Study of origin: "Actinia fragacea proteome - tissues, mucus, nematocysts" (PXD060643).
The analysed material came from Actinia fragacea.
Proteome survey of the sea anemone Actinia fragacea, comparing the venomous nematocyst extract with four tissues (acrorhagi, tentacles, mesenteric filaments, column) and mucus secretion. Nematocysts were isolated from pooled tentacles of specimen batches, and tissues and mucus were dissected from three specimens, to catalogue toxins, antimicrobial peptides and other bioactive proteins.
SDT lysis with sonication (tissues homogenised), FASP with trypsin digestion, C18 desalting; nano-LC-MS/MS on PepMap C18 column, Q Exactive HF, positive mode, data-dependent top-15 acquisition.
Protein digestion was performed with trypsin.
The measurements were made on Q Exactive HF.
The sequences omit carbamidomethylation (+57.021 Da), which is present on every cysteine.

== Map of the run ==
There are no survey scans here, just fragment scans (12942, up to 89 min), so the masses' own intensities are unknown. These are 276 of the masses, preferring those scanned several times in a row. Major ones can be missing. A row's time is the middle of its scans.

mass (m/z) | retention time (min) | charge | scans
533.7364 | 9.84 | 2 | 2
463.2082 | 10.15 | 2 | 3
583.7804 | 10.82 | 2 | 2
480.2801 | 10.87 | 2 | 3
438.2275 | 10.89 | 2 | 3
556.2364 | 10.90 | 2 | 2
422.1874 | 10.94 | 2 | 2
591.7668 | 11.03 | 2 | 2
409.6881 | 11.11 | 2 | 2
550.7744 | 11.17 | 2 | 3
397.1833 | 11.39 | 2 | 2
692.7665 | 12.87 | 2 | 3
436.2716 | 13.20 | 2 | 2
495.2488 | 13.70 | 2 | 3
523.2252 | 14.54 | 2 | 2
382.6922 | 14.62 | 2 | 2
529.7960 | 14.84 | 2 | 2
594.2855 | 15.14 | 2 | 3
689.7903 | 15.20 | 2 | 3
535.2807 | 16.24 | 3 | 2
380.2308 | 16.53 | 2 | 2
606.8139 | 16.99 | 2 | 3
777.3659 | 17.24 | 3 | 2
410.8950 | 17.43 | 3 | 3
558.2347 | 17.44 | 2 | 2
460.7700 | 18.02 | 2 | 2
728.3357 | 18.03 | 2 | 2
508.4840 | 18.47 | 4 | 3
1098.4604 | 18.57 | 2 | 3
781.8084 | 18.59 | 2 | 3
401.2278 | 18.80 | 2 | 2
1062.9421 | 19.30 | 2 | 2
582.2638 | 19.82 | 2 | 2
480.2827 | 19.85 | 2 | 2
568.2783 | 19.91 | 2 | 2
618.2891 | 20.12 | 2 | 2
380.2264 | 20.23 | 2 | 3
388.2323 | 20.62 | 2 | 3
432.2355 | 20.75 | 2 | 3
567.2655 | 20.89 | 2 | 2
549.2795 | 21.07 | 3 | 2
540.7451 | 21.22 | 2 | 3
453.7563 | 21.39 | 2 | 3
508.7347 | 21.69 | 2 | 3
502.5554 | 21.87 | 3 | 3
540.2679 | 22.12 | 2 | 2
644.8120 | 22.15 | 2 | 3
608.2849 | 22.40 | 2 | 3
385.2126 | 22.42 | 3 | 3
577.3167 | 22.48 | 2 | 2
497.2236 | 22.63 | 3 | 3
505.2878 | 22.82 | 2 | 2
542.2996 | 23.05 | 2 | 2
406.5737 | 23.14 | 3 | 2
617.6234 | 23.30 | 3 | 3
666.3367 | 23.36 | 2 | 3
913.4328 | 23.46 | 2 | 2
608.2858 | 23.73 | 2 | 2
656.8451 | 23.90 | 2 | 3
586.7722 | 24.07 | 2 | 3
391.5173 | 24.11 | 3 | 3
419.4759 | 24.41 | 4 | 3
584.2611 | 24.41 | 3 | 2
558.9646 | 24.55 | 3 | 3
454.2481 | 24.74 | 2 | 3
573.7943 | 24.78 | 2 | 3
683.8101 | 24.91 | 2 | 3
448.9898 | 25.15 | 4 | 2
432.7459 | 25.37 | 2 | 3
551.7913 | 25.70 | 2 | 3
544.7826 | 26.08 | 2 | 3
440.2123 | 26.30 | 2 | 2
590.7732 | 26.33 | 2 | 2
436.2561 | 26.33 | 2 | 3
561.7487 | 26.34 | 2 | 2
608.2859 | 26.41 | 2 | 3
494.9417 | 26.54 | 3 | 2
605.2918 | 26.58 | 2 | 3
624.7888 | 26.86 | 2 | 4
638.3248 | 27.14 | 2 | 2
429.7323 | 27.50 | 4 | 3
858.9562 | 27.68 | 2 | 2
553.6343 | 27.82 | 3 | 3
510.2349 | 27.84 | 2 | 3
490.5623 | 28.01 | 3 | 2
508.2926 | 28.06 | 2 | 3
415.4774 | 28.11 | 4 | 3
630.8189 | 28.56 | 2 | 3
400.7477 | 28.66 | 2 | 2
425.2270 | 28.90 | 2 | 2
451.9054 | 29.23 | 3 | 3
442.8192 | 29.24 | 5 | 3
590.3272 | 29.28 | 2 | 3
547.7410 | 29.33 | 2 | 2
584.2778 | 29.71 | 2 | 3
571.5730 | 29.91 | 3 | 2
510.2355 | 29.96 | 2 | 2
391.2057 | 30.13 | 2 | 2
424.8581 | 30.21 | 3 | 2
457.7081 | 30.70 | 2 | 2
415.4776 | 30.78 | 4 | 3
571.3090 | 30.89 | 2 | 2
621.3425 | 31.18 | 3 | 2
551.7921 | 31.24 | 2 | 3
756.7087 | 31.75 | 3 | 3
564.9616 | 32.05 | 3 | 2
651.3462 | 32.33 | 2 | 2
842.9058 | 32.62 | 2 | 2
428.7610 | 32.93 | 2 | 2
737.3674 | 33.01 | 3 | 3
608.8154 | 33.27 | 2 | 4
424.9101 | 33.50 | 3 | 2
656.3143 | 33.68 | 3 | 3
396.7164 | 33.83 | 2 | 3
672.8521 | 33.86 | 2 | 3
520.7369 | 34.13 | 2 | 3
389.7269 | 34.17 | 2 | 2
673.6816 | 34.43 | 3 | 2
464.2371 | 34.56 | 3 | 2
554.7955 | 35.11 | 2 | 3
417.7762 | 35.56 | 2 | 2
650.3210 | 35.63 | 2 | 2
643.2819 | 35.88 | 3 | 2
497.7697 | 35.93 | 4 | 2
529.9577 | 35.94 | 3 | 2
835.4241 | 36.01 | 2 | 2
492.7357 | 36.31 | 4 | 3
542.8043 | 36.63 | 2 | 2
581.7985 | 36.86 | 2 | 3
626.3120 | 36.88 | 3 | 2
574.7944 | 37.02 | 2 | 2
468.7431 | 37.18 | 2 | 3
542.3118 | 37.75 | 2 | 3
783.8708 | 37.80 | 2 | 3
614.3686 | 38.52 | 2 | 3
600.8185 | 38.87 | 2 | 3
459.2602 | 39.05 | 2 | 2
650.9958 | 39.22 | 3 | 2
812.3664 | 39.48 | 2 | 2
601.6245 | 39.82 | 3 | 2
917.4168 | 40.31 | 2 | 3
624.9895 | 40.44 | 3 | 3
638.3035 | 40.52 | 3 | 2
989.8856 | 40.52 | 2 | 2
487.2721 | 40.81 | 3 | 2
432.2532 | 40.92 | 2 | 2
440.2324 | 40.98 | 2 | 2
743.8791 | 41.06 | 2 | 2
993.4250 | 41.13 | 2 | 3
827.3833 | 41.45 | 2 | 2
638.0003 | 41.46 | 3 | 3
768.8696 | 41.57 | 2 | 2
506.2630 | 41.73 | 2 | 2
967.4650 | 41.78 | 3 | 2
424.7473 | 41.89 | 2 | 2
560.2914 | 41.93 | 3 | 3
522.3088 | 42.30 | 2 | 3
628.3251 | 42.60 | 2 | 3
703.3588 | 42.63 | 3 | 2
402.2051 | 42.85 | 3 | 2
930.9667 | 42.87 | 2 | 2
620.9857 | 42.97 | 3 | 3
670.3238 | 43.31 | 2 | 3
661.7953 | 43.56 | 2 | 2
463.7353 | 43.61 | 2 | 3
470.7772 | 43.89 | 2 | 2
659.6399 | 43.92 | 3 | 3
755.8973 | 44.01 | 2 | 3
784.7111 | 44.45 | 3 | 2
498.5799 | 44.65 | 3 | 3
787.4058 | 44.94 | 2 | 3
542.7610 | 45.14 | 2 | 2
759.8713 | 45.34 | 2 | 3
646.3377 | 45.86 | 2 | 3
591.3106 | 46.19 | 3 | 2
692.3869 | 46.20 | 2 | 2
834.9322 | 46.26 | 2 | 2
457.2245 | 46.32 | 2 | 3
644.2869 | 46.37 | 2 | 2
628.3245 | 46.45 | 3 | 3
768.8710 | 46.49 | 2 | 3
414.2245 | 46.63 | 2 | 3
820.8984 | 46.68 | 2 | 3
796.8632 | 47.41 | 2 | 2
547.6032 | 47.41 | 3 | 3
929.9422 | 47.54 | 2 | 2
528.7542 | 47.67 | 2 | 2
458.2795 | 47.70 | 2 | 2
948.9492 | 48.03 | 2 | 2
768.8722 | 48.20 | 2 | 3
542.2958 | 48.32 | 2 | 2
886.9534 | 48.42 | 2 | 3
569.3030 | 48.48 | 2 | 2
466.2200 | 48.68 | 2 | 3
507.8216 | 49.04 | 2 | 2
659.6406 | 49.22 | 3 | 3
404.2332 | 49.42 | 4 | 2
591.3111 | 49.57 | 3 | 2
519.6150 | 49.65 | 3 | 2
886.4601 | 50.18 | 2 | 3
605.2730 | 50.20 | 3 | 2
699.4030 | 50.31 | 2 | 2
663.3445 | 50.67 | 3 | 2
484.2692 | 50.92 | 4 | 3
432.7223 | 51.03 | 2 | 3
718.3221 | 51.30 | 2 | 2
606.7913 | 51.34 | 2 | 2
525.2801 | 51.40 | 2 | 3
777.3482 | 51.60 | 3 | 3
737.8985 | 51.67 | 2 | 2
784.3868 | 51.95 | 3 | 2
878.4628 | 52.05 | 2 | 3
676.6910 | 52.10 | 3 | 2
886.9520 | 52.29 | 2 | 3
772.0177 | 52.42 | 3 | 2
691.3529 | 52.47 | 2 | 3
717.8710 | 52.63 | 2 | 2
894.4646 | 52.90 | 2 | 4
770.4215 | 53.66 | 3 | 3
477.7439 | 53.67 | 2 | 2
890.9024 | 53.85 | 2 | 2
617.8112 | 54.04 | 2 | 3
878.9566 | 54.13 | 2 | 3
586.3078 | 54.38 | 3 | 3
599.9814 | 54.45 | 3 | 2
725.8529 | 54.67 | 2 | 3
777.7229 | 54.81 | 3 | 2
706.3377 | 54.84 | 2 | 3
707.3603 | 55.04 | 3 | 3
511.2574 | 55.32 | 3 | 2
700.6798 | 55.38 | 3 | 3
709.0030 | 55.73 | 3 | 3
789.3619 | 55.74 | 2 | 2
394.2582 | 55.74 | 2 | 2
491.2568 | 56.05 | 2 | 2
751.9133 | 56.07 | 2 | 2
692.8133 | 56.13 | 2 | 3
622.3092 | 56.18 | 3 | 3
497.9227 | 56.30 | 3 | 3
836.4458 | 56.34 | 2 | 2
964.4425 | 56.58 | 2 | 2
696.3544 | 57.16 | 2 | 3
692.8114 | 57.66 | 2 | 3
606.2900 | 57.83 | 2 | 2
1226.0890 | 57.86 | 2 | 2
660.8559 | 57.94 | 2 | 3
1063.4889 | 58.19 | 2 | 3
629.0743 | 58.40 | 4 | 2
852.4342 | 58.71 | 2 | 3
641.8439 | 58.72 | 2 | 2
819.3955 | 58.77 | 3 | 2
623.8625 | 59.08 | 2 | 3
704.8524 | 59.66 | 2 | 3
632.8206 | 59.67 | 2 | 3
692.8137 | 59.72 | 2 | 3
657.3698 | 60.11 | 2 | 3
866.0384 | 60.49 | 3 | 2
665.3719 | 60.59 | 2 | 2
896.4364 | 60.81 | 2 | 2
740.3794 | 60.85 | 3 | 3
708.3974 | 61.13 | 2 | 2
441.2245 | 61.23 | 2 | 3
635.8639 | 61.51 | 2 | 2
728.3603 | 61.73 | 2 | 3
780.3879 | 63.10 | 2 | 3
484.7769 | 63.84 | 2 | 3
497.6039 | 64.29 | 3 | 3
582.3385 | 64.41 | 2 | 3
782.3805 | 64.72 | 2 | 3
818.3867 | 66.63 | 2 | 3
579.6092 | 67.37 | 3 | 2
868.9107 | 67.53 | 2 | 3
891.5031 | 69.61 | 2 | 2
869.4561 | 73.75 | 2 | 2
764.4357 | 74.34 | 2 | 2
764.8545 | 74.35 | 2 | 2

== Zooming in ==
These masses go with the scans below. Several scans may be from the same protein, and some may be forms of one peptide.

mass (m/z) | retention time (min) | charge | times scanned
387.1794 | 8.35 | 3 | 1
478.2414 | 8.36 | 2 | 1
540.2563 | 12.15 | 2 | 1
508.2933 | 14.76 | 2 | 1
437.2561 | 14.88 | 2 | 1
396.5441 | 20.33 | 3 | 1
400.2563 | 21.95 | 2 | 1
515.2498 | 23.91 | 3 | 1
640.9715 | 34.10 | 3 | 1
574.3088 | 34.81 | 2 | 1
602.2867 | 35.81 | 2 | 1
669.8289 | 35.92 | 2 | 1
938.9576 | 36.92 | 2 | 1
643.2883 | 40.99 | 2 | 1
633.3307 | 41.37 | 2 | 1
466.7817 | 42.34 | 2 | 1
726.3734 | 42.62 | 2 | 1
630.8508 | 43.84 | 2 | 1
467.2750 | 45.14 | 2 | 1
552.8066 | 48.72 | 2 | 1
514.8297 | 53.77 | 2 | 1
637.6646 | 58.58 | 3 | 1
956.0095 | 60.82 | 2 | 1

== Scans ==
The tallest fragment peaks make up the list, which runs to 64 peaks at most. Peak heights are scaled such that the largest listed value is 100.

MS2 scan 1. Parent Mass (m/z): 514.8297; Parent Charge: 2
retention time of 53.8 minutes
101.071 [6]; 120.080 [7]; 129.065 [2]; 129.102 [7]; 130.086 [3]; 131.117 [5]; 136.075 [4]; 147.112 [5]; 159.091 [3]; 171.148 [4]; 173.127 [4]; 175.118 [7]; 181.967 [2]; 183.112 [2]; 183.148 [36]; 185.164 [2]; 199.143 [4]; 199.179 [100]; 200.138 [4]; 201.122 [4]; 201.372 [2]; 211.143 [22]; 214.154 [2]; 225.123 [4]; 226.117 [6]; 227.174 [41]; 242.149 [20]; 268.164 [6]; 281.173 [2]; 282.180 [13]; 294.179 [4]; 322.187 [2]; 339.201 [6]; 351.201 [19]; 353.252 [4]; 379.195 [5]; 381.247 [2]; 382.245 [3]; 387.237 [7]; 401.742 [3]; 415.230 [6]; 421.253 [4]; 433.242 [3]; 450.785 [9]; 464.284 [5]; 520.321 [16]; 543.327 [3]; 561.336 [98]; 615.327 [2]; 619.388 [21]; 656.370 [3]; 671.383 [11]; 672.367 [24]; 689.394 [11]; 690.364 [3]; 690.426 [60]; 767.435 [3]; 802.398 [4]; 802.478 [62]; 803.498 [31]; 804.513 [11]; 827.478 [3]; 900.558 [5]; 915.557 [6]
Best candidate: LIIQPIGFK [0.99]
Source protein: Betaine--homocysteine S-methyltransferase 1-like isoform X1 (LOC116297504, A0A6P8I1E8, Actinia tenebrosa)
Assignments: 147.112 = y1, 294.179 = y2, 351.201 = y3, 464.284 = y4, 561.336 = y5, 281.173 = y5^2, 689.394 = y6, 802.478 = y7, 401.742 = y7^2, 915.557 = y8, 227.174 = b2, 129.102 = y1-H2O, 130.086 = y1-NH3, 672.367 = y6-NH3, 199.179 = a2, 183.148 = int(PI-CO), 211.143 = int(PI), 214.154 = int(IQ-CO), 226.117 = int(QP), 242.149 = int(IQ), 268.164 = int(PIG), 339.201 = int(IQP), 415.230 = int(PIGF), 101.071 = immonium Q, 120.080 = immonium F

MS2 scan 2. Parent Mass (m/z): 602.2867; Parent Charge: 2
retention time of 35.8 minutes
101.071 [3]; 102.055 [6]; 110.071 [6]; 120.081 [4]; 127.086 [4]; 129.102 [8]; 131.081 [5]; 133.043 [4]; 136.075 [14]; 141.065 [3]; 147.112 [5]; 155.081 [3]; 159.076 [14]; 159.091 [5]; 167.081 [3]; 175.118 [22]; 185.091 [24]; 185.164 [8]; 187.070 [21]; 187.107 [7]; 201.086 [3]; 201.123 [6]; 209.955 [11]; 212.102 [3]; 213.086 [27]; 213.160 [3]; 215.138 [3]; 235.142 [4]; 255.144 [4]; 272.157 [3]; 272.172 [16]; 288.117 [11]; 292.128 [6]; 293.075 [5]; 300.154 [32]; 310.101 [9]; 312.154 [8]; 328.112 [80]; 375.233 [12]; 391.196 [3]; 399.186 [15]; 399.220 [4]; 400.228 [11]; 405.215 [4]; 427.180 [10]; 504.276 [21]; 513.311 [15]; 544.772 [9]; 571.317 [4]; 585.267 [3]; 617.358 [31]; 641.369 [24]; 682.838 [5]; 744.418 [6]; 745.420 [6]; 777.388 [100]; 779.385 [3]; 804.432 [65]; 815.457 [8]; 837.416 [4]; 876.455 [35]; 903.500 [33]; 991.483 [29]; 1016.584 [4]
Best candidate: DPDVCIETVR [0.99]
Source protein: Betaine--homocysteine S-methyltransferase 1-like isoform X1 (LOC116297504, A0A6P8I1E8, Actinia tenebrosa)
Assignments: 175.118 = y1, 375.233 = y3, 504.276 = y4, 617.358 = y5, 777.388 = y6, 876.455 = y7, 991.483 = y8, 544.772 = y9^2, 213.086 = b2, 328.112 = b3, 427.180 = b4, 310.101 = b3-H2O, 185.091 = a2, 399.186 = a4, 201.123 = int(TV), 312.154 = int(PDV), 585.267 = int(PDVCI), 102.055 = immonium E, 133.043 = immonium C(cam)

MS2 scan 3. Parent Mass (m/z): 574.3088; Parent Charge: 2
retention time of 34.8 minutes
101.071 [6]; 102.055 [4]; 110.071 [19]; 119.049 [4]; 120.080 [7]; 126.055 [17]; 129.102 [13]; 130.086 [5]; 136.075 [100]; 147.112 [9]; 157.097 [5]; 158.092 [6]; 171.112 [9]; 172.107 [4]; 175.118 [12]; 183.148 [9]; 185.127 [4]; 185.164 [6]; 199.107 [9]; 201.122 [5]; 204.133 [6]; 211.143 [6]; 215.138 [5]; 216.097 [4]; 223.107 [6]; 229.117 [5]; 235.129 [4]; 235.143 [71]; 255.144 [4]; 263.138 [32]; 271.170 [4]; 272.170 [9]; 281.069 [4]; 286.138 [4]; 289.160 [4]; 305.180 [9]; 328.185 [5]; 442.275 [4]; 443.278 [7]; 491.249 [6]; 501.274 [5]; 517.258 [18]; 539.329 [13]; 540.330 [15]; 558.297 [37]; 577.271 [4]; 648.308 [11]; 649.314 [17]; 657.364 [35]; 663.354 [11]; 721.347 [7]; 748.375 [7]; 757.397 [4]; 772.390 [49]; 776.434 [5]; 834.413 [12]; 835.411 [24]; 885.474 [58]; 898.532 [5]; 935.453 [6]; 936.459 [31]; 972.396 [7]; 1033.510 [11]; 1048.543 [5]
Best candidate: YVIDVGTQPR [0.99]
Source protein: Methanethiol oxidase (LOC116301526, A0A6P8IIG1, Actinia tenebrosa)
Assignments: 175.118 = y1, 272.170 = y2, 501.274 = y4, 558.297 = y5, 657.364 = y6, 772.390 = y7, 885.474 = y8, 263.138 = b2, 491.249 = b4, 158.092 = y1-NH3, 255.144 = y2-NH3, 235.143 = a2, 129.102 = int(VG-CO), 157.097 = int(VG), 201.122 = int(ID-CO), 229.117 = int(ID), 328.185 = int(VID), 101.071 = immonium Q, 136.075 = immonium Y

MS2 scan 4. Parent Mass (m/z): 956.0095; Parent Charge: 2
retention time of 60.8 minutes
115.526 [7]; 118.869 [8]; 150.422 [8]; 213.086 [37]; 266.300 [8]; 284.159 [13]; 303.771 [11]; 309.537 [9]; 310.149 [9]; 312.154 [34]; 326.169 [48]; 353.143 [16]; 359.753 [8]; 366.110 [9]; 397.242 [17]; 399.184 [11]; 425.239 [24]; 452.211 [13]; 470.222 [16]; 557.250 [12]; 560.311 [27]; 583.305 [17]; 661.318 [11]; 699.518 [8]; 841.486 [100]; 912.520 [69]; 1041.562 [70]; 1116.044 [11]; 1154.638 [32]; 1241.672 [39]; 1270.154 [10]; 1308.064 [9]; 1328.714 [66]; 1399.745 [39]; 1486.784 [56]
Best candidate: LPDVSASSLEAPAIAINSR [0.99]
Source protein: Uncharacterized protein LOC116303199 (LOC116303199, A0A6P8IQL5, Actinia tenebrosa)
Assignments: 560.311 = y5, 841.486 = y8, 912.520 = y9, 1041.562 = y10, 1154.638 = y11, 1241.672 = y12, 1328.714 = y13, 1399.745 = y14, 1486.784 = y15, 326.169 = b3, 425.239 = b4, 583.305 = b6, 397.242 = a4, 213.086 = int(PD), 312.154 = int(PDV), 399.184 = int(PDVS), 470.222 = int(PDVSA), 557.250 = int(PDVSAS)

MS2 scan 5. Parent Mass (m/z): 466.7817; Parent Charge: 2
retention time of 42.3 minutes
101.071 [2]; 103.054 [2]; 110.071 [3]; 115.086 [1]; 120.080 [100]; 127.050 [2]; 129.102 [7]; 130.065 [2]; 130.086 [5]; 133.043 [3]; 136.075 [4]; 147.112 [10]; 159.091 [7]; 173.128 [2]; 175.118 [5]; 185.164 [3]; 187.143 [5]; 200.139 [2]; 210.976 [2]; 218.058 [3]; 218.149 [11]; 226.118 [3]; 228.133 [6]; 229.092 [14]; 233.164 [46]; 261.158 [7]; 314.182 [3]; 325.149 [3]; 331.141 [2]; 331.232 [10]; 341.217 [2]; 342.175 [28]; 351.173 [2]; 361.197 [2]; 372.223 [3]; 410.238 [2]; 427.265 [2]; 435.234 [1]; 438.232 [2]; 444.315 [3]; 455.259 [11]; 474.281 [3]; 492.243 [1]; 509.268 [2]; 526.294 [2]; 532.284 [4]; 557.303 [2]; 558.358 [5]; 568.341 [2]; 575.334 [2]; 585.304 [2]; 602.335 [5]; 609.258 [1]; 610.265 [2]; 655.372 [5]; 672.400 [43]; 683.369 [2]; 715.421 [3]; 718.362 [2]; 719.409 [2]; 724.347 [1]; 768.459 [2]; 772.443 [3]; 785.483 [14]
Best candidate: FLNNLIAK [0.99]
Source protein: Uncharacterized protein LOC116289889 (LOC116289889, A0A6P8HJ35, Actinia tenebrosa)
Assignments: 147.112 = y1, 218.149 = y2, 331.232 = y3, 444.315 = y4, 558.358 = y5, 672.400 = y6, 785.483 = y7, 261.158 = b2, 129.102 = y1-H2O, 130.086 = y1-NH3, 200.139 = y2-H2O, 655.372 = y6-NH3, 768.459 = y7-NH3, 585.304 = b5-NH3, 233.164 = a2, 228.133 = int(LN), 229.092 = int(NN), 341.217 = int(NLI), 342.175 = int(LNN), 455.259 = int(LNNL), 120.080 = immonium F

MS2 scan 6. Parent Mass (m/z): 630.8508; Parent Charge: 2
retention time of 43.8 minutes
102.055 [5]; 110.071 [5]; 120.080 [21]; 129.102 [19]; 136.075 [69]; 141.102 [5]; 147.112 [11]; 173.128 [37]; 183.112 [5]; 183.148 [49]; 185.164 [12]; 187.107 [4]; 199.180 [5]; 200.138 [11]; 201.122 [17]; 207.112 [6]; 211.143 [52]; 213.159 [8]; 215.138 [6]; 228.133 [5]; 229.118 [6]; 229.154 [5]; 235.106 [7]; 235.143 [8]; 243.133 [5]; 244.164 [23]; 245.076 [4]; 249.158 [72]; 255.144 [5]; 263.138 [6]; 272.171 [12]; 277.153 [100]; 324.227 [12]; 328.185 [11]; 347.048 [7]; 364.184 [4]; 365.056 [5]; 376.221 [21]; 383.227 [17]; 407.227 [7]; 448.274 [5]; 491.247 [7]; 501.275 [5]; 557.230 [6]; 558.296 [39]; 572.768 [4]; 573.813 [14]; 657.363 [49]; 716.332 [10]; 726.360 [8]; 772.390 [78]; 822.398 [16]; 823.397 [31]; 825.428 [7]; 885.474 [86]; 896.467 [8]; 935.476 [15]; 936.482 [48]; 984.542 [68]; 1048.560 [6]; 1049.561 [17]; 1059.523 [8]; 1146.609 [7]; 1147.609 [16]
Compared with scan 3, the neutral mass is about 113.08 Da heavier. Recurring here: that scan's y2, y4, y5, y6, y7 and y8. Moved by the same mass: that scan's b2 to 376.221 (b3 here).
Best candidate: IYVIDVGTQPR [0.99]
Source protein: Methanethiol oxidase (LOC116301526, A0A6P8IIG1, Actinia tenebrosa)
Assignments: 272.171 = y2, 501.275 = y4, 558.296 = y5, 657.363 = y6, 772.390 = y7, 885.474 = y8, 984.542 = y9, 1147.609 = y10, 277.153 = b2, 376.221 = b3, 255.144 = y2-NH3, 249.158 = a2, 185.164 = int(VI-CO), 201.122 = int(ID-CO), 213.159 = int(VI), 229.118 = int(ID), 235.143 = int(YV-CO), 263.138 = int(YV), 328.185 = int(VID), 491.247 = int(YVID), 136.075 = immonium Y

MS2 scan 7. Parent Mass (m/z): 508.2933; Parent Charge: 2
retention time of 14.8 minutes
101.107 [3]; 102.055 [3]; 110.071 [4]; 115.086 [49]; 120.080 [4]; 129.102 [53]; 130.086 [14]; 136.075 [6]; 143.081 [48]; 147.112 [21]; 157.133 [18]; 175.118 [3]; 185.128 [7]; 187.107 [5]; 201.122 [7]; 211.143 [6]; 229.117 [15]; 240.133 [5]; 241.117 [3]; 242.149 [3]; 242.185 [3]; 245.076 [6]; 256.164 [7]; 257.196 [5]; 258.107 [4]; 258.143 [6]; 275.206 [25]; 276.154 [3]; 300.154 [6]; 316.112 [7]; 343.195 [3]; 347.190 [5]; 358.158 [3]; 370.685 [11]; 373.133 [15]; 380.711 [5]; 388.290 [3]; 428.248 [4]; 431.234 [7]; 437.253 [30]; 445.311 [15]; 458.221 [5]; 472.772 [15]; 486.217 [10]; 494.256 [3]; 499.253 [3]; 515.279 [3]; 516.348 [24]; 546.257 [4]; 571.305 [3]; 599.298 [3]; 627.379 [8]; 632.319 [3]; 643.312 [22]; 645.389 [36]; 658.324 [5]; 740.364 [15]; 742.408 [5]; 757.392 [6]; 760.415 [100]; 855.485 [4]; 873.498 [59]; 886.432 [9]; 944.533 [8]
Best candidate: AALDEAGIKK [0.99]
Source protein: Betaine--homocysteine S-methyltransferase 1-like isoform X1 (LOC116297504, A0A6P8I1E8, Actinia tenebrosa)
Assignments: 147.112 = y1, 275.206 = y2, 388.290 = y3, 445.311 = y4, 516.348 = y5, 645.389 = y6, 760.415 = y7, 380.711 = y7^2, 873.498 = y8, 437.253 = y8^2, 944.533 = y9, 472.772 = y9^2, 143.081 = b2, 256.164 = b3, 129.102 = y1-H2O, 130.086 = y1-NH3, 257.196 = y2-H2O, 627.379 = y6-H2O, 742.408 = y7-H2O, 855.485 = y8-H2O, 428.248 = y8-H2O^2, 115.086 = a2, 157.133 = int(AL-CO), 185.128 = int(AL), 201.122 = int(LD-CO), 229.117 = int(LD), 242.149 = int(AGI), 242.185 = int(IK), 245.076 = int(DE), 258.107 = int(EAG), 300.154 = int(ALD), 316.112 = int(DEA), 358.158 = int(LDE), 373.133 = int(DEAG), 101.107 = immonium K, 102.055 = immonium E

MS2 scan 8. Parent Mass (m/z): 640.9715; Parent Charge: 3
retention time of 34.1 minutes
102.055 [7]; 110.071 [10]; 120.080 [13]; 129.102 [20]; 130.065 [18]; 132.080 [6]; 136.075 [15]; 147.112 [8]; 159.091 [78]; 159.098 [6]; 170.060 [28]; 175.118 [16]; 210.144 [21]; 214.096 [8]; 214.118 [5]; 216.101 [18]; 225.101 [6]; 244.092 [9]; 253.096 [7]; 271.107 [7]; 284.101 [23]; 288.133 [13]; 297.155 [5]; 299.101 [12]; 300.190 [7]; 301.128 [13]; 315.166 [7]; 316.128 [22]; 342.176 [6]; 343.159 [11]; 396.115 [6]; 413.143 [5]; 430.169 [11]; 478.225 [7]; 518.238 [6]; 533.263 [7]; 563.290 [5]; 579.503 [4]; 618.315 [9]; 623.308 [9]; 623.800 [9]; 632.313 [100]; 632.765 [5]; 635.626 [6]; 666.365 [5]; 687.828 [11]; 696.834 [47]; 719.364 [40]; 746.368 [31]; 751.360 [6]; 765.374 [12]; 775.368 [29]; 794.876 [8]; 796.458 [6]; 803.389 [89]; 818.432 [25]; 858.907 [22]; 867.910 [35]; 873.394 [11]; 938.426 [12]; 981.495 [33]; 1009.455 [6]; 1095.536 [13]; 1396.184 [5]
Best candidate: WENVEPTSGRPYAGAMR [0.99]
Source protein: Betaine--homocysteine S-methyltransferase 1-like isoform X1 (LOC116297504, A0A6P8I1E8, Actinia tenebrosa)
Assignments: 175.118 = y1, 765.374 = y7, 533.263 = y10^2, 632.313 = y12^2, 696.834 = y13^2, 746.368 = y14^2, 803.389 = y15^2, 867.910 = y16^2, 316.128 = b2, 430.169 = b3, 623.308 = y12-H2O^2, 623.800 = y12-NH3^2, 687.828 = y13-H2O^2, 794.876 = y15-NH3^2, 858.907 = y16-H2O^2, 413.143 = b3-NH3, 288.133 = a2, 214.118 = int(NV), 244.092 = int(EN), 343.159 = int(ENV), 102.055 = immonium E, 136.075 = immonium Y, 159.091 = immonium W

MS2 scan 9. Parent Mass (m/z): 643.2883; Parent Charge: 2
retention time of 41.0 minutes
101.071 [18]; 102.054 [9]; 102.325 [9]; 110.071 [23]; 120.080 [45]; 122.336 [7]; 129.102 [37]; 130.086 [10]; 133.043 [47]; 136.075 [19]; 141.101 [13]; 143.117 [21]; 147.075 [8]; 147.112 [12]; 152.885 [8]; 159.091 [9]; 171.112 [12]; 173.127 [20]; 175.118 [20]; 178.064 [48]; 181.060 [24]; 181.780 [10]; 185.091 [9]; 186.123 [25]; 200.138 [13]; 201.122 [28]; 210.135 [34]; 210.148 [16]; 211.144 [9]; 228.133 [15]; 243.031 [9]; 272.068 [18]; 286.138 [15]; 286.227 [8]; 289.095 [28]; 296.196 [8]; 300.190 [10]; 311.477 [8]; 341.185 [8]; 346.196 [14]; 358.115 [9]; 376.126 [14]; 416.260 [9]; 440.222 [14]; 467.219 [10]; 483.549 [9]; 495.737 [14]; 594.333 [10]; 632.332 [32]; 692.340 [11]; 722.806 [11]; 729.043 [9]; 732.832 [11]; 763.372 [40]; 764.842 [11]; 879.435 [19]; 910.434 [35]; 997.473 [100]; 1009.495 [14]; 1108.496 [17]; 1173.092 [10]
Best candidate: CQSFMSELQR [0.99]
Source protein: Glutamate dehydrogenase (LOC116302216, A0A6P8IK58, Actinia tenebrosa)
Assignments: 175.118 = y1, 416.260 = y3, 632.332 = y5, 763.372 = y6, 910.434 = y7, 997.473 = y8, 289.095 = b2, 376.126 = b3, 1108.496 = y9-NH3, 272.068 = b2-NH3, 358.115 = b3-H2O, 133.043 = a1, 101.071 = immonium Q, 102.054 = immonium E, 120.080 = immonium F

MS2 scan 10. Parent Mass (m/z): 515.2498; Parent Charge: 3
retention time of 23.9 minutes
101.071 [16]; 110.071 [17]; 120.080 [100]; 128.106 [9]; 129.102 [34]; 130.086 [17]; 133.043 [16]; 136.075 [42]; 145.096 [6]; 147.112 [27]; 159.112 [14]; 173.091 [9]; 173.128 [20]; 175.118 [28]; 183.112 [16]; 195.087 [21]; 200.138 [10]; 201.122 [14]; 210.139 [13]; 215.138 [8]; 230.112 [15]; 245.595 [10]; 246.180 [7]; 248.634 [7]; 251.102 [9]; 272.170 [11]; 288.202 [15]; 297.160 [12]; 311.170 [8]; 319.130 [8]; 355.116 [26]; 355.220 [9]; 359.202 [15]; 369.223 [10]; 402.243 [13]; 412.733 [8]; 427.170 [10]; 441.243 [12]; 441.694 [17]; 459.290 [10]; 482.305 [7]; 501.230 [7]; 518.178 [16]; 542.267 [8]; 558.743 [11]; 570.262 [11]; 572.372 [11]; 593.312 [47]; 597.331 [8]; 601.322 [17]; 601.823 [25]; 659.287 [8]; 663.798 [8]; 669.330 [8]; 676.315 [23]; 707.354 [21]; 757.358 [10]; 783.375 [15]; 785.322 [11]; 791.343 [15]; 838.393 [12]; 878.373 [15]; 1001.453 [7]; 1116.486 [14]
Best candidate: VTQVDYMNPHSPR [0.99]
Source protein: Uncharacterized protein LOC116303199 (LOC116303199, A0A6P8IQL5, Actinia tenebrosa)
Assignments: 175.118 = y1, 272.170 = y2, 359.202 = y3, 248.634 = y4^2, 593.312 = y5, 297.160 = y5^2, 707.354 = y6, 838.393 = y7, 1001.453 = y8, 501.230 = y8^2, 1116.486 = y9, 558.743 = y9^2, 201.122 = b2, 663.798 = y11-NH3^2, 183.112 = b2-H2O, 311.170 = b3-H2O, 173.128 = a2, 101.071 = immonium Q, 110.071 = immonium H, 136.075 = immonium Y

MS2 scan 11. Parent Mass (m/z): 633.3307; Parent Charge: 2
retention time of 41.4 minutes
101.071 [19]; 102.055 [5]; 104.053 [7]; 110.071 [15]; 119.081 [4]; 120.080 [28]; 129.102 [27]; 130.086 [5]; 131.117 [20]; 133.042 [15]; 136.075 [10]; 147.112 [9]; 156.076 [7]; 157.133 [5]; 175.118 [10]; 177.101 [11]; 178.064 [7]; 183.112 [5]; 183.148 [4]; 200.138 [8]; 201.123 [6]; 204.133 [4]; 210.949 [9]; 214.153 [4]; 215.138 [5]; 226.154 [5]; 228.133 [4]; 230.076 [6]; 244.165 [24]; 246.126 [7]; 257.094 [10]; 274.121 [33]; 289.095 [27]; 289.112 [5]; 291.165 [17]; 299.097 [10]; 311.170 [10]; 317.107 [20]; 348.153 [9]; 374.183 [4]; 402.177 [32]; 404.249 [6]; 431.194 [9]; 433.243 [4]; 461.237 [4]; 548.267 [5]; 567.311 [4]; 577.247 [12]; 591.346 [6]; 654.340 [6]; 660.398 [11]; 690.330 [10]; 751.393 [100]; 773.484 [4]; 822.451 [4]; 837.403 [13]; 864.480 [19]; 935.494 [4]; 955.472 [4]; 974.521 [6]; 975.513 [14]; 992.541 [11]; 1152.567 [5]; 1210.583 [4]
Best candidate: ICQIPSYLSGK [0.99]
Source protein: Betaine--homocysteine S-methyltransferase 1-like isoform X1 (LOC116297504, A0A6P8I1E8, Actinia tenebrosa)
Assignments: 147.112 = y1, 204.133 = y2, 291.165 = y3, 404.249 = y4, 567.311 = y5, 654.340 = y6, 751.393 = y7, 864.480 = y8, 992.541 = y9, 1152.567 = y10, 274.121 = b2, 402.177 = b3, 129.102 = y1-H2O, 130.086 = y1-NH3, 974.521 = y9-H2O, 975.513 = y9-NH3, 246.126 = a2, 374.183 = a3, 348.153 = int(PSY), 461.237 = int(IPSY), 548.267 = int(PSYLS), 101.071 = immonium Q, 133.042 = immonium C(cam), 136.075 = immonium Y

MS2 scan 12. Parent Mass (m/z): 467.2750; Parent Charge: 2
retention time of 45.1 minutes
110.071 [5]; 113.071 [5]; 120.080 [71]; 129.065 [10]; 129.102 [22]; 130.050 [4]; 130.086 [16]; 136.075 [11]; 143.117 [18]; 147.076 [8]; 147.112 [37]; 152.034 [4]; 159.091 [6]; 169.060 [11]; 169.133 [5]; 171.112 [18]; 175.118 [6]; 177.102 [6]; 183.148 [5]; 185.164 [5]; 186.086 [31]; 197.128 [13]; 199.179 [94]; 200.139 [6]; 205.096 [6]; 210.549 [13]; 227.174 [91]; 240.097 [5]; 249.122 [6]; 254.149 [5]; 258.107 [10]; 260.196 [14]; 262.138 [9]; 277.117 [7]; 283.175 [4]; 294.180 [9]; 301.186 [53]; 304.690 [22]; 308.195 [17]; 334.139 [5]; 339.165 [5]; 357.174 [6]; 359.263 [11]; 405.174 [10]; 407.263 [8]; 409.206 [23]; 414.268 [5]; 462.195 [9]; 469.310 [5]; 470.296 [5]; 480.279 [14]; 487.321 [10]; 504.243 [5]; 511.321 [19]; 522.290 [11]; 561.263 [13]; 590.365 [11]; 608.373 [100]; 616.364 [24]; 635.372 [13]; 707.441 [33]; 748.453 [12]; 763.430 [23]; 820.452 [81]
Best candidate: LGFEQVLK [0.99]
Source protein: Glutamate dehydrogenase (LOC116302216, A0A6P8IK58, Actinia tenebrosa)
Assignments: 147.112 = y1, 260.196 = y2, 359.263 = y3, 487.321 = y4, 616.364 = y5, 763.430 = y6, 820.452 = y7, 171.112 = b2, 129.102 = y1-H2O, 130.086 = y1-NH3, 469.310 = y4-H2O, 470.296 = y4-NH3, 143.117 = a2, 334.139 = int(GFE), 339.165 = int(EQV-H2O), 357.174 = int(EQV), 405.174 = int(FEQ), 462.195 = int(GFEQ), 504.243 = int(FEQV), 120.080 = immonium F

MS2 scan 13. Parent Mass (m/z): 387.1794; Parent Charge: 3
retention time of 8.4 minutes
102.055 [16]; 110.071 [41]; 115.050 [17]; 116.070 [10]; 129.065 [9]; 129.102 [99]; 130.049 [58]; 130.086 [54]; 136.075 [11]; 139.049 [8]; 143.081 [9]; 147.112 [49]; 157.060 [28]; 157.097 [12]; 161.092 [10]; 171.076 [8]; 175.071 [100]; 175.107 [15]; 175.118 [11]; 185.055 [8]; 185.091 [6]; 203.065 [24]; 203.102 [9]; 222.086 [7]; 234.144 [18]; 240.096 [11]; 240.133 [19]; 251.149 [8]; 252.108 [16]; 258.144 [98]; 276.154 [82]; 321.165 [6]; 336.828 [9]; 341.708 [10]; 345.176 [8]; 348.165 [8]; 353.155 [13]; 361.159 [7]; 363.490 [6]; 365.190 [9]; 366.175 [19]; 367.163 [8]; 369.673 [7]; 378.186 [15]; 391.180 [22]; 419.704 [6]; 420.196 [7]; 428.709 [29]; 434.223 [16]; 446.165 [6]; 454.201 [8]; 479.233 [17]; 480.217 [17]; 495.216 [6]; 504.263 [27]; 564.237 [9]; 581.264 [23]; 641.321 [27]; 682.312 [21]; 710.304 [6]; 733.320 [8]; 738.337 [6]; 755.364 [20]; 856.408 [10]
Best candidate: DSTTNHLDEK [0.99]
Source protein: LWamide neuropeptides isoform X1 (LOC116296704, A0A6P8I7G4, Actinia tenebrosa)
Assignments: 147.112 = y1, 276.154 = y2, 391.180 = y3, 504.263 = y4, 641.321 = y5, 321.165 = y5^2, 755.364 = y6, 378.186 = y6^2, 856.408 = y7, 428.709 = y7^2, 479.233 = y8^2, 203.065 = b2, 129.102 = y1-H2O, 130.086 = y1-NH3, 258.144 = y2-H2O, 738.337 = y6-NH3, 369.673 = y6-NH3^2, 419.704 = y7-H2O^2, 420.196 = y7-NH3^2, 185.055 = b2-H2O, 175.071 = a2, 175.107 = int(TT-CO), 185.091 = int(TT-H2O), 203.102 = int(TT), 251.149 = int(HL), 252.108 = int(NH), 353.155 = int(TNH), 365.190 = int(NHL), 366.175 = int(HLD), 454.201 = int(TTNH), 480.217 = int(NHLD), 495.216 = int(HLDE), 102.055 = immonium E, 110.071 = immonium H

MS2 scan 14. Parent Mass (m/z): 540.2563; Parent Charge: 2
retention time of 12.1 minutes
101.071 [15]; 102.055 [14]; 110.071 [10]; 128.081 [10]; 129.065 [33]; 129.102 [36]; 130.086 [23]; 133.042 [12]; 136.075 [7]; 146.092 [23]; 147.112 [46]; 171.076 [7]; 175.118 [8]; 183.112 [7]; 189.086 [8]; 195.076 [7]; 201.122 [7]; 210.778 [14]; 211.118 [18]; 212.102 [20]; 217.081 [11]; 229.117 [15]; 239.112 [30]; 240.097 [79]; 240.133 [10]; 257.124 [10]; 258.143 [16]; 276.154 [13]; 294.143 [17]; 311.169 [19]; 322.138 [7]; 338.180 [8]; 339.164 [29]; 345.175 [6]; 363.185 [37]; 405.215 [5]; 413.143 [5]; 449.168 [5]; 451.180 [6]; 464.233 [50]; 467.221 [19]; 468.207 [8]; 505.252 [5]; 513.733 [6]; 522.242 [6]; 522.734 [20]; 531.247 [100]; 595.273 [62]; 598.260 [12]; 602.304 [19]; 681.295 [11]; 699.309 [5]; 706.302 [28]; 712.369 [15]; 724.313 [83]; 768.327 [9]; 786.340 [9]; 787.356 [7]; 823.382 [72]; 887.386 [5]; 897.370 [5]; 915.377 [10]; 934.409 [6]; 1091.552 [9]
Best candidate: QQVEMTSEK [0.99]
Source protein: Betaine--homocysteine S-methyltransferase 1-like isoform X1 (LOC116297504, A0A6P8I1E8, Actinia tenebrosa)
Assignments: 147.112 = y1, 276.154 = y2, 363.185 = y3, 464.233 = y4, 595.273 = y5, 724.313 = y6, 823.382 = y7, 257.124 = b2, 129.102 = y1-H2O, 130.086 = y1-NH3, 258.143 = y2-H2O, 345.175 = y3-H2O, 706.302 = y6-H2O, 934.409 = y8-NH3, 239.112 = b2-H2O, 240.097 = b2-NH3, 338.180 = b3-H2O, 339.164 = b3-NH3, 467.221 = b4-H2O, 468.207 = b4-NH3, 598.260 = b5-H2O, 699.309 = b6-H2O, 786.340 = b7-H2O, 915.377 = b8-H2O, 101.071 = a1, 531.247 = parent-H2O^2, 171.076 = int(TS-H2O), 189.086 = int(TS), 201.122 = int(VE-CO), 217.081 = int(SE), 229.117 = int(VE), 449.168 = int(EMTS), 102.055 = immonium E

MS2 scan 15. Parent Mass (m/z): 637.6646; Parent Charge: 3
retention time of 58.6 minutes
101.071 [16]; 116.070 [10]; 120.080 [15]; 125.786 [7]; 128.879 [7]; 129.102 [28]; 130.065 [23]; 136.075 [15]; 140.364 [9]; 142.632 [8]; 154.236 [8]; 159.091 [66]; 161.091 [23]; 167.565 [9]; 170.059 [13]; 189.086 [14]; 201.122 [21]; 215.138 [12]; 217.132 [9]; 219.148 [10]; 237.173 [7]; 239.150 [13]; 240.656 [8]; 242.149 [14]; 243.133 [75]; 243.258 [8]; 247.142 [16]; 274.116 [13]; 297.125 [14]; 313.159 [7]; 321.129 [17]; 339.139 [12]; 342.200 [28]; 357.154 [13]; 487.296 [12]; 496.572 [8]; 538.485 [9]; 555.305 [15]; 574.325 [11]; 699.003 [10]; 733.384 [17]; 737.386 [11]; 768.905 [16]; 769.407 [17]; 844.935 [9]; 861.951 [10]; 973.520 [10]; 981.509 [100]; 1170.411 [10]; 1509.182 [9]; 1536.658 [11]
Best candidate: TSWADLQKPFYSGLAAR [0.99]
Source protein: Uncharacterized protein LOC116304268 (LOC116304268, A0A6P8IUI2, Actinia tenebrosa)
Assignments: 487.296 = y5, 574.325 = y6, 737.386 = y7, 981.509 = y9, 555.305 = y10^2, 733.384 = y13^2, 768.905 = y14^2, 861.951 = y15^2, 189.086 = b2, 357.154 = b3-H2O, 161.091 = a2, 242.149 = int(GLA), 101.071 = immonium Q, 120.080 = immonium F, 136.075 = immonium Y, 159.091 = immonium W, 769.407 = y14^2 M+1

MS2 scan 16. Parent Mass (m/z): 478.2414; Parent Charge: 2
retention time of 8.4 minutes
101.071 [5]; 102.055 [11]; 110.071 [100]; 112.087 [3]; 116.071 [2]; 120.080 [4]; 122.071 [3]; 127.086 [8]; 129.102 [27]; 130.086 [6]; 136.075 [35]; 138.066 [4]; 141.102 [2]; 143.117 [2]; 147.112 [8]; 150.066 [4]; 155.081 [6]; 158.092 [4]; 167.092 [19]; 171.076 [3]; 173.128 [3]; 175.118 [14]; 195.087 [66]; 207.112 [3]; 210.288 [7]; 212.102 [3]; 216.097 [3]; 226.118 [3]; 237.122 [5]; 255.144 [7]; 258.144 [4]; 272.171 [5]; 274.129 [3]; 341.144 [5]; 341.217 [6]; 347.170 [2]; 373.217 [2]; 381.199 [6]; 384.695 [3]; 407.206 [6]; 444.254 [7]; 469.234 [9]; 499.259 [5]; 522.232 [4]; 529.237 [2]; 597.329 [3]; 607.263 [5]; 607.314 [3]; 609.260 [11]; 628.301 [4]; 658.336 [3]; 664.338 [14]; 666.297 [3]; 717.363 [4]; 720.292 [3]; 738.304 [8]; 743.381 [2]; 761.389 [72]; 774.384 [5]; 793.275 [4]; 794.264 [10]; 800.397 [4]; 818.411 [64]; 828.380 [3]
Best candidate: HGPGYATPR [0.99]
Source protein: Methanethiol oxidase (LOC116301526, A0A6P8IIG1, Actinia tenebrosa)
Assignments: 175.118 = y1, 272.171 = y2, 373.217 = y3, 444.254 = y4, 607.314 = y5, 664.338 = y6, 761.389 = y7, 381.199 = y7^2, 818.411 = y8, 195.087 = b2, 158.092 = y1-NH3, 255.144 = y2-NH3, 743.381 = y7-H2O, 800.397 = y8-H2O, 274.129 = b3-H2O, 666.297 = b7-H2O, 167.092 = a2, 469.234 = parent-H2O^2, 127.086 = int(GP-CO), 155.081 = int(GP), 212.102 = int(GPG), 110.071 = immonium H, 112.087 = immonium R-NH3, 136.075 = immonium Y

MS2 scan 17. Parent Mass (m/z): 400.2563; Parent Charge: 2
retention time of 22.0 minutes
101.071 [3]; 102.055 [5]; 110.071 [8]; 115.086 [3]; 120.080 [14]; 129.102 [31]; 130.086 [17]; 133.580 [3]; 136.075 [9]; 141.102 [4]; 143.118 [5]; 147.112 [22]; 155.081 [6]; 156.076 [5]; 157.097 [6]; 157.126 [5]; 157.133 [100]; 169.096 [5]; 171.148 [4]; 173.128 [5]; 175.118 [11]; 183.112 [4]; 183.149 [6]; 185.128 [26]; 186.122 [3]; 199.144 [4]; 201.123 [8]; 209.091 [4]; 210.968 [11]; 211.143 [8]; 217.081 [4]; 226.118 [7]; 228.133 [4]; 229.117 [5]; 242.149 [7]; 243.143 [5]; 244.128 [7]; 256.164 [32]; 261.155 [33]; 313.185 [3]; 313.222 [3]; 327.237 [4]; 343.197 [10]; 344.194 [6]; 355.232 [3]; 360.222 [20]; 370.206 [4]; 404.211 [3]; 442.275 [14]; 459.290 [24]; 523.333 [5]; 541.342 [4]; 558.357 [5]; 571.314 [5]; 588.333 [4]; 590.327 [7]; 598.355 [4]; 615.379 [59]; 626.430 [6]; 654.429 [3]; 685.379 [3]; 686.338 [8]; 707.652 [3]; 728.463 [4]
Best candidate: ALGVVVNK [0.99]
Source protein: Large ribosomal subunit protein eL21 (LOC116291519, A0A6P8HPG1, Actinia tenebrosa)
Assignments: 147.112 = y1, 261.155 = y2, 360.222 = y3, 459.290 = y4, 558.357 = y5, 615.379 = y6, 728.463 = y7, 185.128 = b2, 242.149 = b3, 129.102 = y1-H2O, 130.086 = y1-NH3, 243.143 = y2-H2O, 244.128 = y2-NH3, 343.197 = y3-NH3, 598.355 = y6-NH3, 157.133 = a2, 157.097 = int(GV), 171.148 = int(VV-CO), 199.144 = int(VV), 256.164 = int(GVV), 313.185 = int(VVN), 355.232 = int(GVVV)

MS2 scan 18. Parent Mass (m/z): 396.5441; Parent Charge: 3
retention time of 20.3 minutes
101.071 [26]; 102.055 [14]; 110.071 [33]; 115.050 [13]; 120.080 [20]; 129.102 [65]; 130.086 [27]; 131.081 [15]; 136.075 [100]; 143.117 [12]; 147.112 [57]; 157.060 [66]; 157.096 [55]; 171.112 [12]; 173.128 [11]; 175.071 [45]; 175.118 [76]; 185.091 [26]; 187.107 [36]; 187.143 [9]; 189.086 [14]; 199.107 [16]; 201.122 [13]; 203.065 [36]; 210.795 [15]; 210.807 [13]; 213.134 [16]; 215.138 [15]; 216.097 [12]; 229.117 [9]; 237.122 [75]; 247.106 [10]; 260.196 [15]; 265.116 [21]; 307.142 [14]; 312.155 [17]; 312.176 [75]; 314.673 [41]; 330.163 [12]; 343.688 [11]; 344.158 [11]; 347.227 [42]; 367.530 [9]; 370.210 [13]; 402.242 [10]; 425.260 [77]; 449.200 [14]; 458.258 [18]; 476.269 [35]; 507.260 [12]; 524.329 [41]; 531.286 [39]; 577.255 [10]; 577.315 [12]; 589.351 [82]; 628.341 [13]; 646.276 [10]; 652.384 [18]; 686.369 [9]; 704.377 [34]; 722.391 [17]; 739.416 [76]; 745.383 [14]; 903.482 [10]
Best candidate: SPTYSQVIHR [0.99]
Source protein: Methanethiol oxidase (LOC116301526, A0A6P8IIG1, Actinia tenebrosa)
Assignments: 175.118 = y1, 312.176 = y2, 425.260 = y3, 213.134 = y3^2, 524.329 = y4, 652.384 = y5, 739.416 = y6, 370.210 = y6^2, 367.530 = y9^3, 185.091 = b2, 449.200 = b4, 722.391 = y6-NH3, 646.276 = b6-H2O, 157.096 = a2, 577.255 = int(PTYSQ), 101.071 = immonium Q, 110.071 = immonium H, 136.075 = immonium Y

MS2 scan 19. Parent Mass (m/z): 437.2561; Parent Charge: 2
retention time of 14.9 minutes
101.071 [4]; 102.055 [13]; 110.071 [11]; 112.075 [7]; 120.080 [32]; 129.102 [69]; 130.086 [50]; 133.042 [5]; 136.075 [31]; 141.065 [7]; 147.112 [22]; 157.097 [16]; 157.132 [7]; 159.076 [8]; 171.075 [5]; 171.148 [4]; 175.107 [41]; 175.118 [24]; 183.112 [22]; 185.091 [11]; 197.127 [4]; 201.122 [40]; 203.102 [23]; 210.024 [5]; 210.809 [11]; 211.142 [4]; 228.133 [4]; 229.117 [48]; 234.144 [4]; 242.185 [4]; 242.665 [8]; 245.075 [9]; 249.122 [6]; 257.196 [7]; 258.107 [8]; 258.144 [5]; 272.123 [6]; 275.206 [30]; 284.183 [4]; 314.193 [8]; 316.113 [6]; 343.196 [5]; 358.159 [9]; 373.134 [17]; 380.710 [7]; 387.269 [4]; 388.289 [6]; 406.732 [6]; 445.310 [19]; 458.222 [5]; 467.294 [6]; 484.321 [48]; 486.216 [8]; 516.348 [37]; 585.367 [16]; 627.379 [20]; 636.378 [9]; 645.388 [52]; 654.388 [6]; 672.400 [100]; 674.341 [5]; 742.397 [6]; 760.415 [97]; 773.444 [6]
Against scan 7, the neutral mass is about 142.07 Da lighter. Recurring here: that scan's y1, y2, y3, y4, y5, y6, y7 and y7^2.
Best candidate: LDEAGIKK [0.99]
Source protein: Betaine--homocysteine S-methyltransferase 1-like isoform X1 (LOC116297504, A0A6P8I1E8, Actinia tenebrosa)
Assignments: 147.112 = y1, 275.206 = y2, 388.289 = y3, 445.310 = y4, 516.348 = y5, 645.388 = y6, 760.415 = y7, 380.710 = y7^2, 229.117 = b2, 358.159 = b3, 486.216 = b5, 129.102 = y1-H2O, 130.086 = y1-NH3, 257.196 = y2-H2O, 627.379 = y6-H2O, 314.193 = y6-H2O^2, 201.122 = a2, 458.222 = a5, 242.185 = int(IK), 245.075 = int(DE), 258.107 = int(EAG), 316.113 = int(DEA), 373.134 = int(DEAG), 102.055 = immonium E

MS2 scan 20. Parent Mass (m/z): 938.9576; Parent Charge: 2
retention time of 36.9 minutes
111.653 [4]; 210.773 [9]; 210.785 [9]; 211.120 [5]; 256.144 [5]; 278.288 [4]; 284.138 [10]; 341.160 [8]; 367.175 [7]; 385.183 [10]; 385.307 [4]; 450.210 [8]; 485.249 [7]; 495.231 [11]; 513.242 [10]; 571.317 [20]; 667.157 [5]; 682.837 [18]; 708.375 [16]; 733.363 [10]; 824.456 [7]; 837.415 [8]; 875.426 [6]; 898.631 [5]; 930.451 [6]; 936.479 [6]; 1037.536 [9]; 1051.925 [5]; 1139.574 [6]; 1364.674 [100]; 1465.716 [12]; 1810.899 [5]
Best candidate: AGPWTPETTVEHPEAVR [0.90]
Source protein: Betaine--homocysteine S-methyltransferase 1-like isoform X1 (LOC116297504, A0A6P8I1E8, Actinia tenebrosa)
Assignments: 571.317 = y5, 708.375 = y6, 837.415 = y7, 936.479 = y8, 1037.536 = y9, 1364.674 = y12, 682.837 = y12^2, 1465.716 = y13, 733.363 = y13^2, 513.242 = b5, 495.231 = b5-H2O, 485.249 = a5, 930.451 = parent-NH3^2, 256.144 = int(PW-CO), 284.138 = int(PW), 341.160 = int(GPW), 367.175 = int(PWT-H2O), 385.183 = int(PWT)

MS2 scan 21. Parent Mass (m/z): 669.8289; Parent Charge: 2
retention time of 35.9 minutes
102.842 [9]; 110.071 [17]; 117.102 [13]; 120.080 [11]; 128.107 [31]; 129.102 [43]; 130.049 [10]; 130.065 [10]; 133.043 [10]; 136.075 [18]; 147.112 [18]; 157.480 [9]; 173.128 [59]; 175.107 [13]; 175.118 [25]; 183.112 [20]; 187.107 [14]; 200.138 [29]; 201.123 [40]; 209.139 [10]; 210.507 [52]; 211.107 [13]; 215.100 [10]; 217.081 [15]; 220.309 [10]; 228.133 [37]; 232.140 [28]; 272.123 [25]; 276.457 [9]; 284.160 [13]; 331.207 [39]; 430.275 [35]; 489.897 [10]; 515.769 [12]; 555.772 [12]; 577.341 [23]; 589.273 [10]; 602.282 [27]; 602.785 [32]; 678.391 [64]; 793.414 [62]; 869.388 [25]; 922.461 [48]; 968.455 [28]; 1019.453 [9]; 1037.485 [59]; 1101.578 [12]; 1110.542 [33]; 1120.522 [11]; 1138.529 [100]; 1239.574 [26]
Best candidate: VTTDEDTFVVGR [0.99]
Source protein: Uncharacterized protein LOC116294664 isoform X1 (LOC116294664, A0A6P8HZX9, Actinia tenebrosa)
Assignments: 175.118 = y1, 232.140 = y2, 331.207 = y3, 430.275 = y4, 577.341 = y5, 678.391 = y6, 793.414 = y7, 922.461 = y8, 1037.485 = y9, 1138.529 = y10, 1239.574 = y11, 201.123 = b2, 1120.522 = y10-H2O, 183.112 = b2-H2O, 284.160 = b3-H2O, 173.128 = a2, 217.081 = int(TD), 120.080 = immonium F

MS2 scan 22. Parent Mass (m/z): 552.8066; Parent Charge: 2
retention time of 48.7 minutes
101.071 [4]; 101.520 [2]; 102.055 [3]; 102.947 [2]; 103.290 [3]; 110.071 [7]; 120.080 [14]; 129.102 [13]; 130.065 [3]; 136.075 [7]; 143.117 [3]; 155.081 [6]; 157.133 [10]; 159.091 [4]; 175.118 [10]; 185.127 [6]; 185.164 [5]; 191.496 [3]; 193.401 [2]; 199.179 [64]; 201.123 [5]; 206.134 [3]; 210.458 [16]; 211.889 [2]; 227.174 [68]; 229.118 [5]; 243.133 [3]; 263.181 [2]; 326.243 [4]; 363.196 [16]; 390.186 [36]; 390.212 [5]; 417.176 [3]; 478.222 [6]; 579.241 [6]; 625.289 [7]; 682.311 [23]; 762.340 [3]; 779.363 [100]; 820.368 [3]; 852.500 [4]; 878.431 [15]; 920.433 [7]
Best candidate: LIVPGFDSTR [0.99]
Source protein: Methanethiol oxidase (LOC116301526, A0A6P8IIG1, Actinia tenebrosa)
Assignments: 175.118 = y1, 363.196 = y3, 478.222 = y4, 625.289 = y5, 682.311 = y6, 779.363 = y7, 390.186 = y7^2, 878.431 = y8, 227.174 = b2, 326.243 = b3, 762.340 = y7-NH3, 199.179 = a2, 155.081 = int(PG), 417.176 = int(PGFD), 120.080 = immonium F

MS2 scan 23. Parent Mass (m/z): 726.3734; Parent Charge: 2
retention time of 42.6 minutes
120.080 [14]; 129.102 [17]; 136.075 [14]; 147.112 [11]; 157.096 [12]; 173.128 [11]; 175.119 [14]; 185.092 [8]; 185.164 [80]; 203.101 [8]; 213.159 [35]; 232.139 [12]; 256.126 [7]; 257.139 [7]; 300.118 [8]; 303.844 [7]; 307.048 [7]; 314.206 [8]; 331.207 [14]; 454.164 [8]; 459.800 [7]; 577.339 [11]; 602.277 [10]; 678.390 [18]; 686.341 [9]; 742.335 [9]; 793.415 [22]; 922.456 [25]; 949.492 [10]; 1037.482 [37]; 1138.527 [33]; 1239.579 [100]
Against scan 21, the neutral mass is about 113.09 Da heavier. The peaks in common include scan 21's y3, y5, y6, y7, y8, y9, y10 and y11. Shifted by that mass: scan 21's b2 to 314.206 (b3 here).
Best candidate: IVTTDEDTFVVGR [0.99]
Source protein: Uncharacterized protein LOC116294664 isoform X1 (LOC116294664, A0A6P8HZX9, Actinia tenebrosa)
Assignments: 175.119 = y1, 232.139 = y2, 331.207 = y3, 577.339 = y5, 678.390 = y6, 793.415 = y7, 922.456 = y8, 1037.482 = y9, 1138.527 = y10, 1239.579 = y11, 213.159 = b2, 314.206 = b3, 185.164 = a2, 129.102 = int(VG-CO), 157.096 = int(VG), 185.092 = int(TT-H2O), 203.101 = int(TT), 120.080 = immonium F

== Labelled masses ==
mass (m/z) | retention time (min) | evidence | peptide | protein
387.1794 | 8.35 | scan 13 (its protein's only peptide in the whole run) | DSTTNHLDEK | LWamide neuropeptides isoform X1 (A0A6P8I7G4) (rests on one peptide)
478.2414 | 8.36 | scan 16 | HGPGYATPR | Methanethiol oxidase (A0A6P8IIG1)
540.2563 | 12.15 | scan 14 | QQVEMTSEK | Betaine--homocysteine S-methyltransferase 1-like isoform X1 (A0A6P8I1E8)
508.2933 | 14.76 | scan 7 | AALDEAGIKK | Betaine--homocysteine S-methyltransferase 1-like isoform X1 (A0A6P8I1E8)
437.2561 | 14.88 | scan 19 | LDEAGIKK | Betaine--homocysteine S-methyltransferase 1-like isoform X1 (A0A6P8I1E8)
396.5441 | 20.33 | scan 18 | SPTYSQVIHR | Methanethiol oxidase (A0A6P8IIG1)
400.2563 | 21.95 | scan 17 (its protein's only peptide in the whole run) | ALGVVVNK | Large ribosomal subunit protein eL21 (A0A6P8HPG1) (rests on one peptide)
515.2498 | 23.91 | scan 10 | VTQVDYMNPHSPR | Uncharacterized protein LOC116303199 (A0A6P8IQL5)
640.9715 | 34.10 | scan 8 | WENVEPTSGRPYAGAMR | Betaine--homocysteine S-methyltransferase 1-like isoform X1 (A0A6P8I1E8)
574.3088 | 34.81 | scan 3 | YVIDVGTQPR | Methanethiol oxidase (A0A6P8IIG1)
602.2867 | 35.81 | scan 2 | DPDVCIETVR | Betaine--homocysteine S-methyltransferase 1-like isoform X1 (A0A6P8I1E8)
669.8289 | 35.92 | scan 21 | VTTDEDTFVVGR | Uncharacterized protein LOC116294664 isoform X1 (A0A6P8HZX9)
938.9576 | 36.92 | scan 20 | AGPWTPETTVEHPEAVR | Betaine--homocysteine S-methyltransferase 1-like isoform X1 (A0A6P8I1E8)
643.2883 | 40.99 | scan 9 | CQSFMSELQR | Glutamate dehydrogenase (A0A6P8IK58)
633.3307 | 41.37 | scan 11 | ICQIPSYLSGK | Betaine--homocysteine S-methyltransferase 1-like isoform X1 (A0A6P8I1E8)
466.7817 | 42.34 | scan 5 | FLNNLIAK | Uncharacterized protein LOC116289889 (A0A6P8HJ35)
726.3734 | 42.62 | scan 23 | IVTTDEDTFVVGR | Uncharacterized protein LOC116294664 isoform X1 (A0A6P8HZX9)
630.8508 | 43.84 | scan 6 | IYVIDVGTQPR | Methanethiol oxidase (A0A6P8IIG1)
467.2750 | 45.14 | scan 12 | LGFEQVLK | Glutamate dehydrogenase (A0A6P8IK58)
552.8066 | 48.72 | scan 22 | LIVPGFDSTR | Methanethiol oxidase (A0A6P8IIG1)
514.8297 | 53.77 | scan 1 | LIIQPIGFK | Betaine--homocysteine S-methyltransferase 1-like isoform X1 (A0A6P8I1E8)
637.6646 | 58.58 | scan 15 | TSWADLQKPFYSGLAAR | Uncharacterized protein LOC116304268 (A0A6P8IUI2)
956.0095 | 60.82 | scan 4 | LPDVSASSLEAPAIAINSR | Uncharacterized protein LOC116303199 (A0A6P8IQL5)

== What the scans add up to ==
- Scans 1, 2, 7, 8, 11, 14, 19 and 20: 8 peptides of Betaine--homocysteine S-methyltransferase 1-like isoform X1 (LOC116297504, A0A6P8I1E8, Actinia tenebrosa). These scans cover residues 35-51, 115-125, 213-222, 226-235, 237-245, 349-365 and 382-390 of its 408 residues.
- Scans 3, 6, 16, 18 and 22: 5 peptides of Methanethiol oxidase (LOC116301526, A0A6P8IIG1, Actinia tenebrosa). These scans cover residues 16-24, 61-70 and 102-122 of its 480 residues.
- Scans 4 and 10: 2 peptides of Uncharacterized protein LOC116303199 (LOC116303199, A0A6P8IQL5, Actinia tenebrosa). These scans cover residues 162-180 and 254-266 of its 734 residues.
- Scans 9 and 12: 2 peptides of Glutamate dehydrogenase (LOC116302216, A0A6P8IK58, Actinia tenebrosa). These scans cover residues 109-116 and 147-156 of its 448 residues.
- Scans 21 and 23: 2 peptides of Uncharacterized protein LOC116294664 isoform X1 (LOC116294664, A0A6P8HZX9, Actinia tenebrosa). These scans cover residues 170-182 of its 626 residues.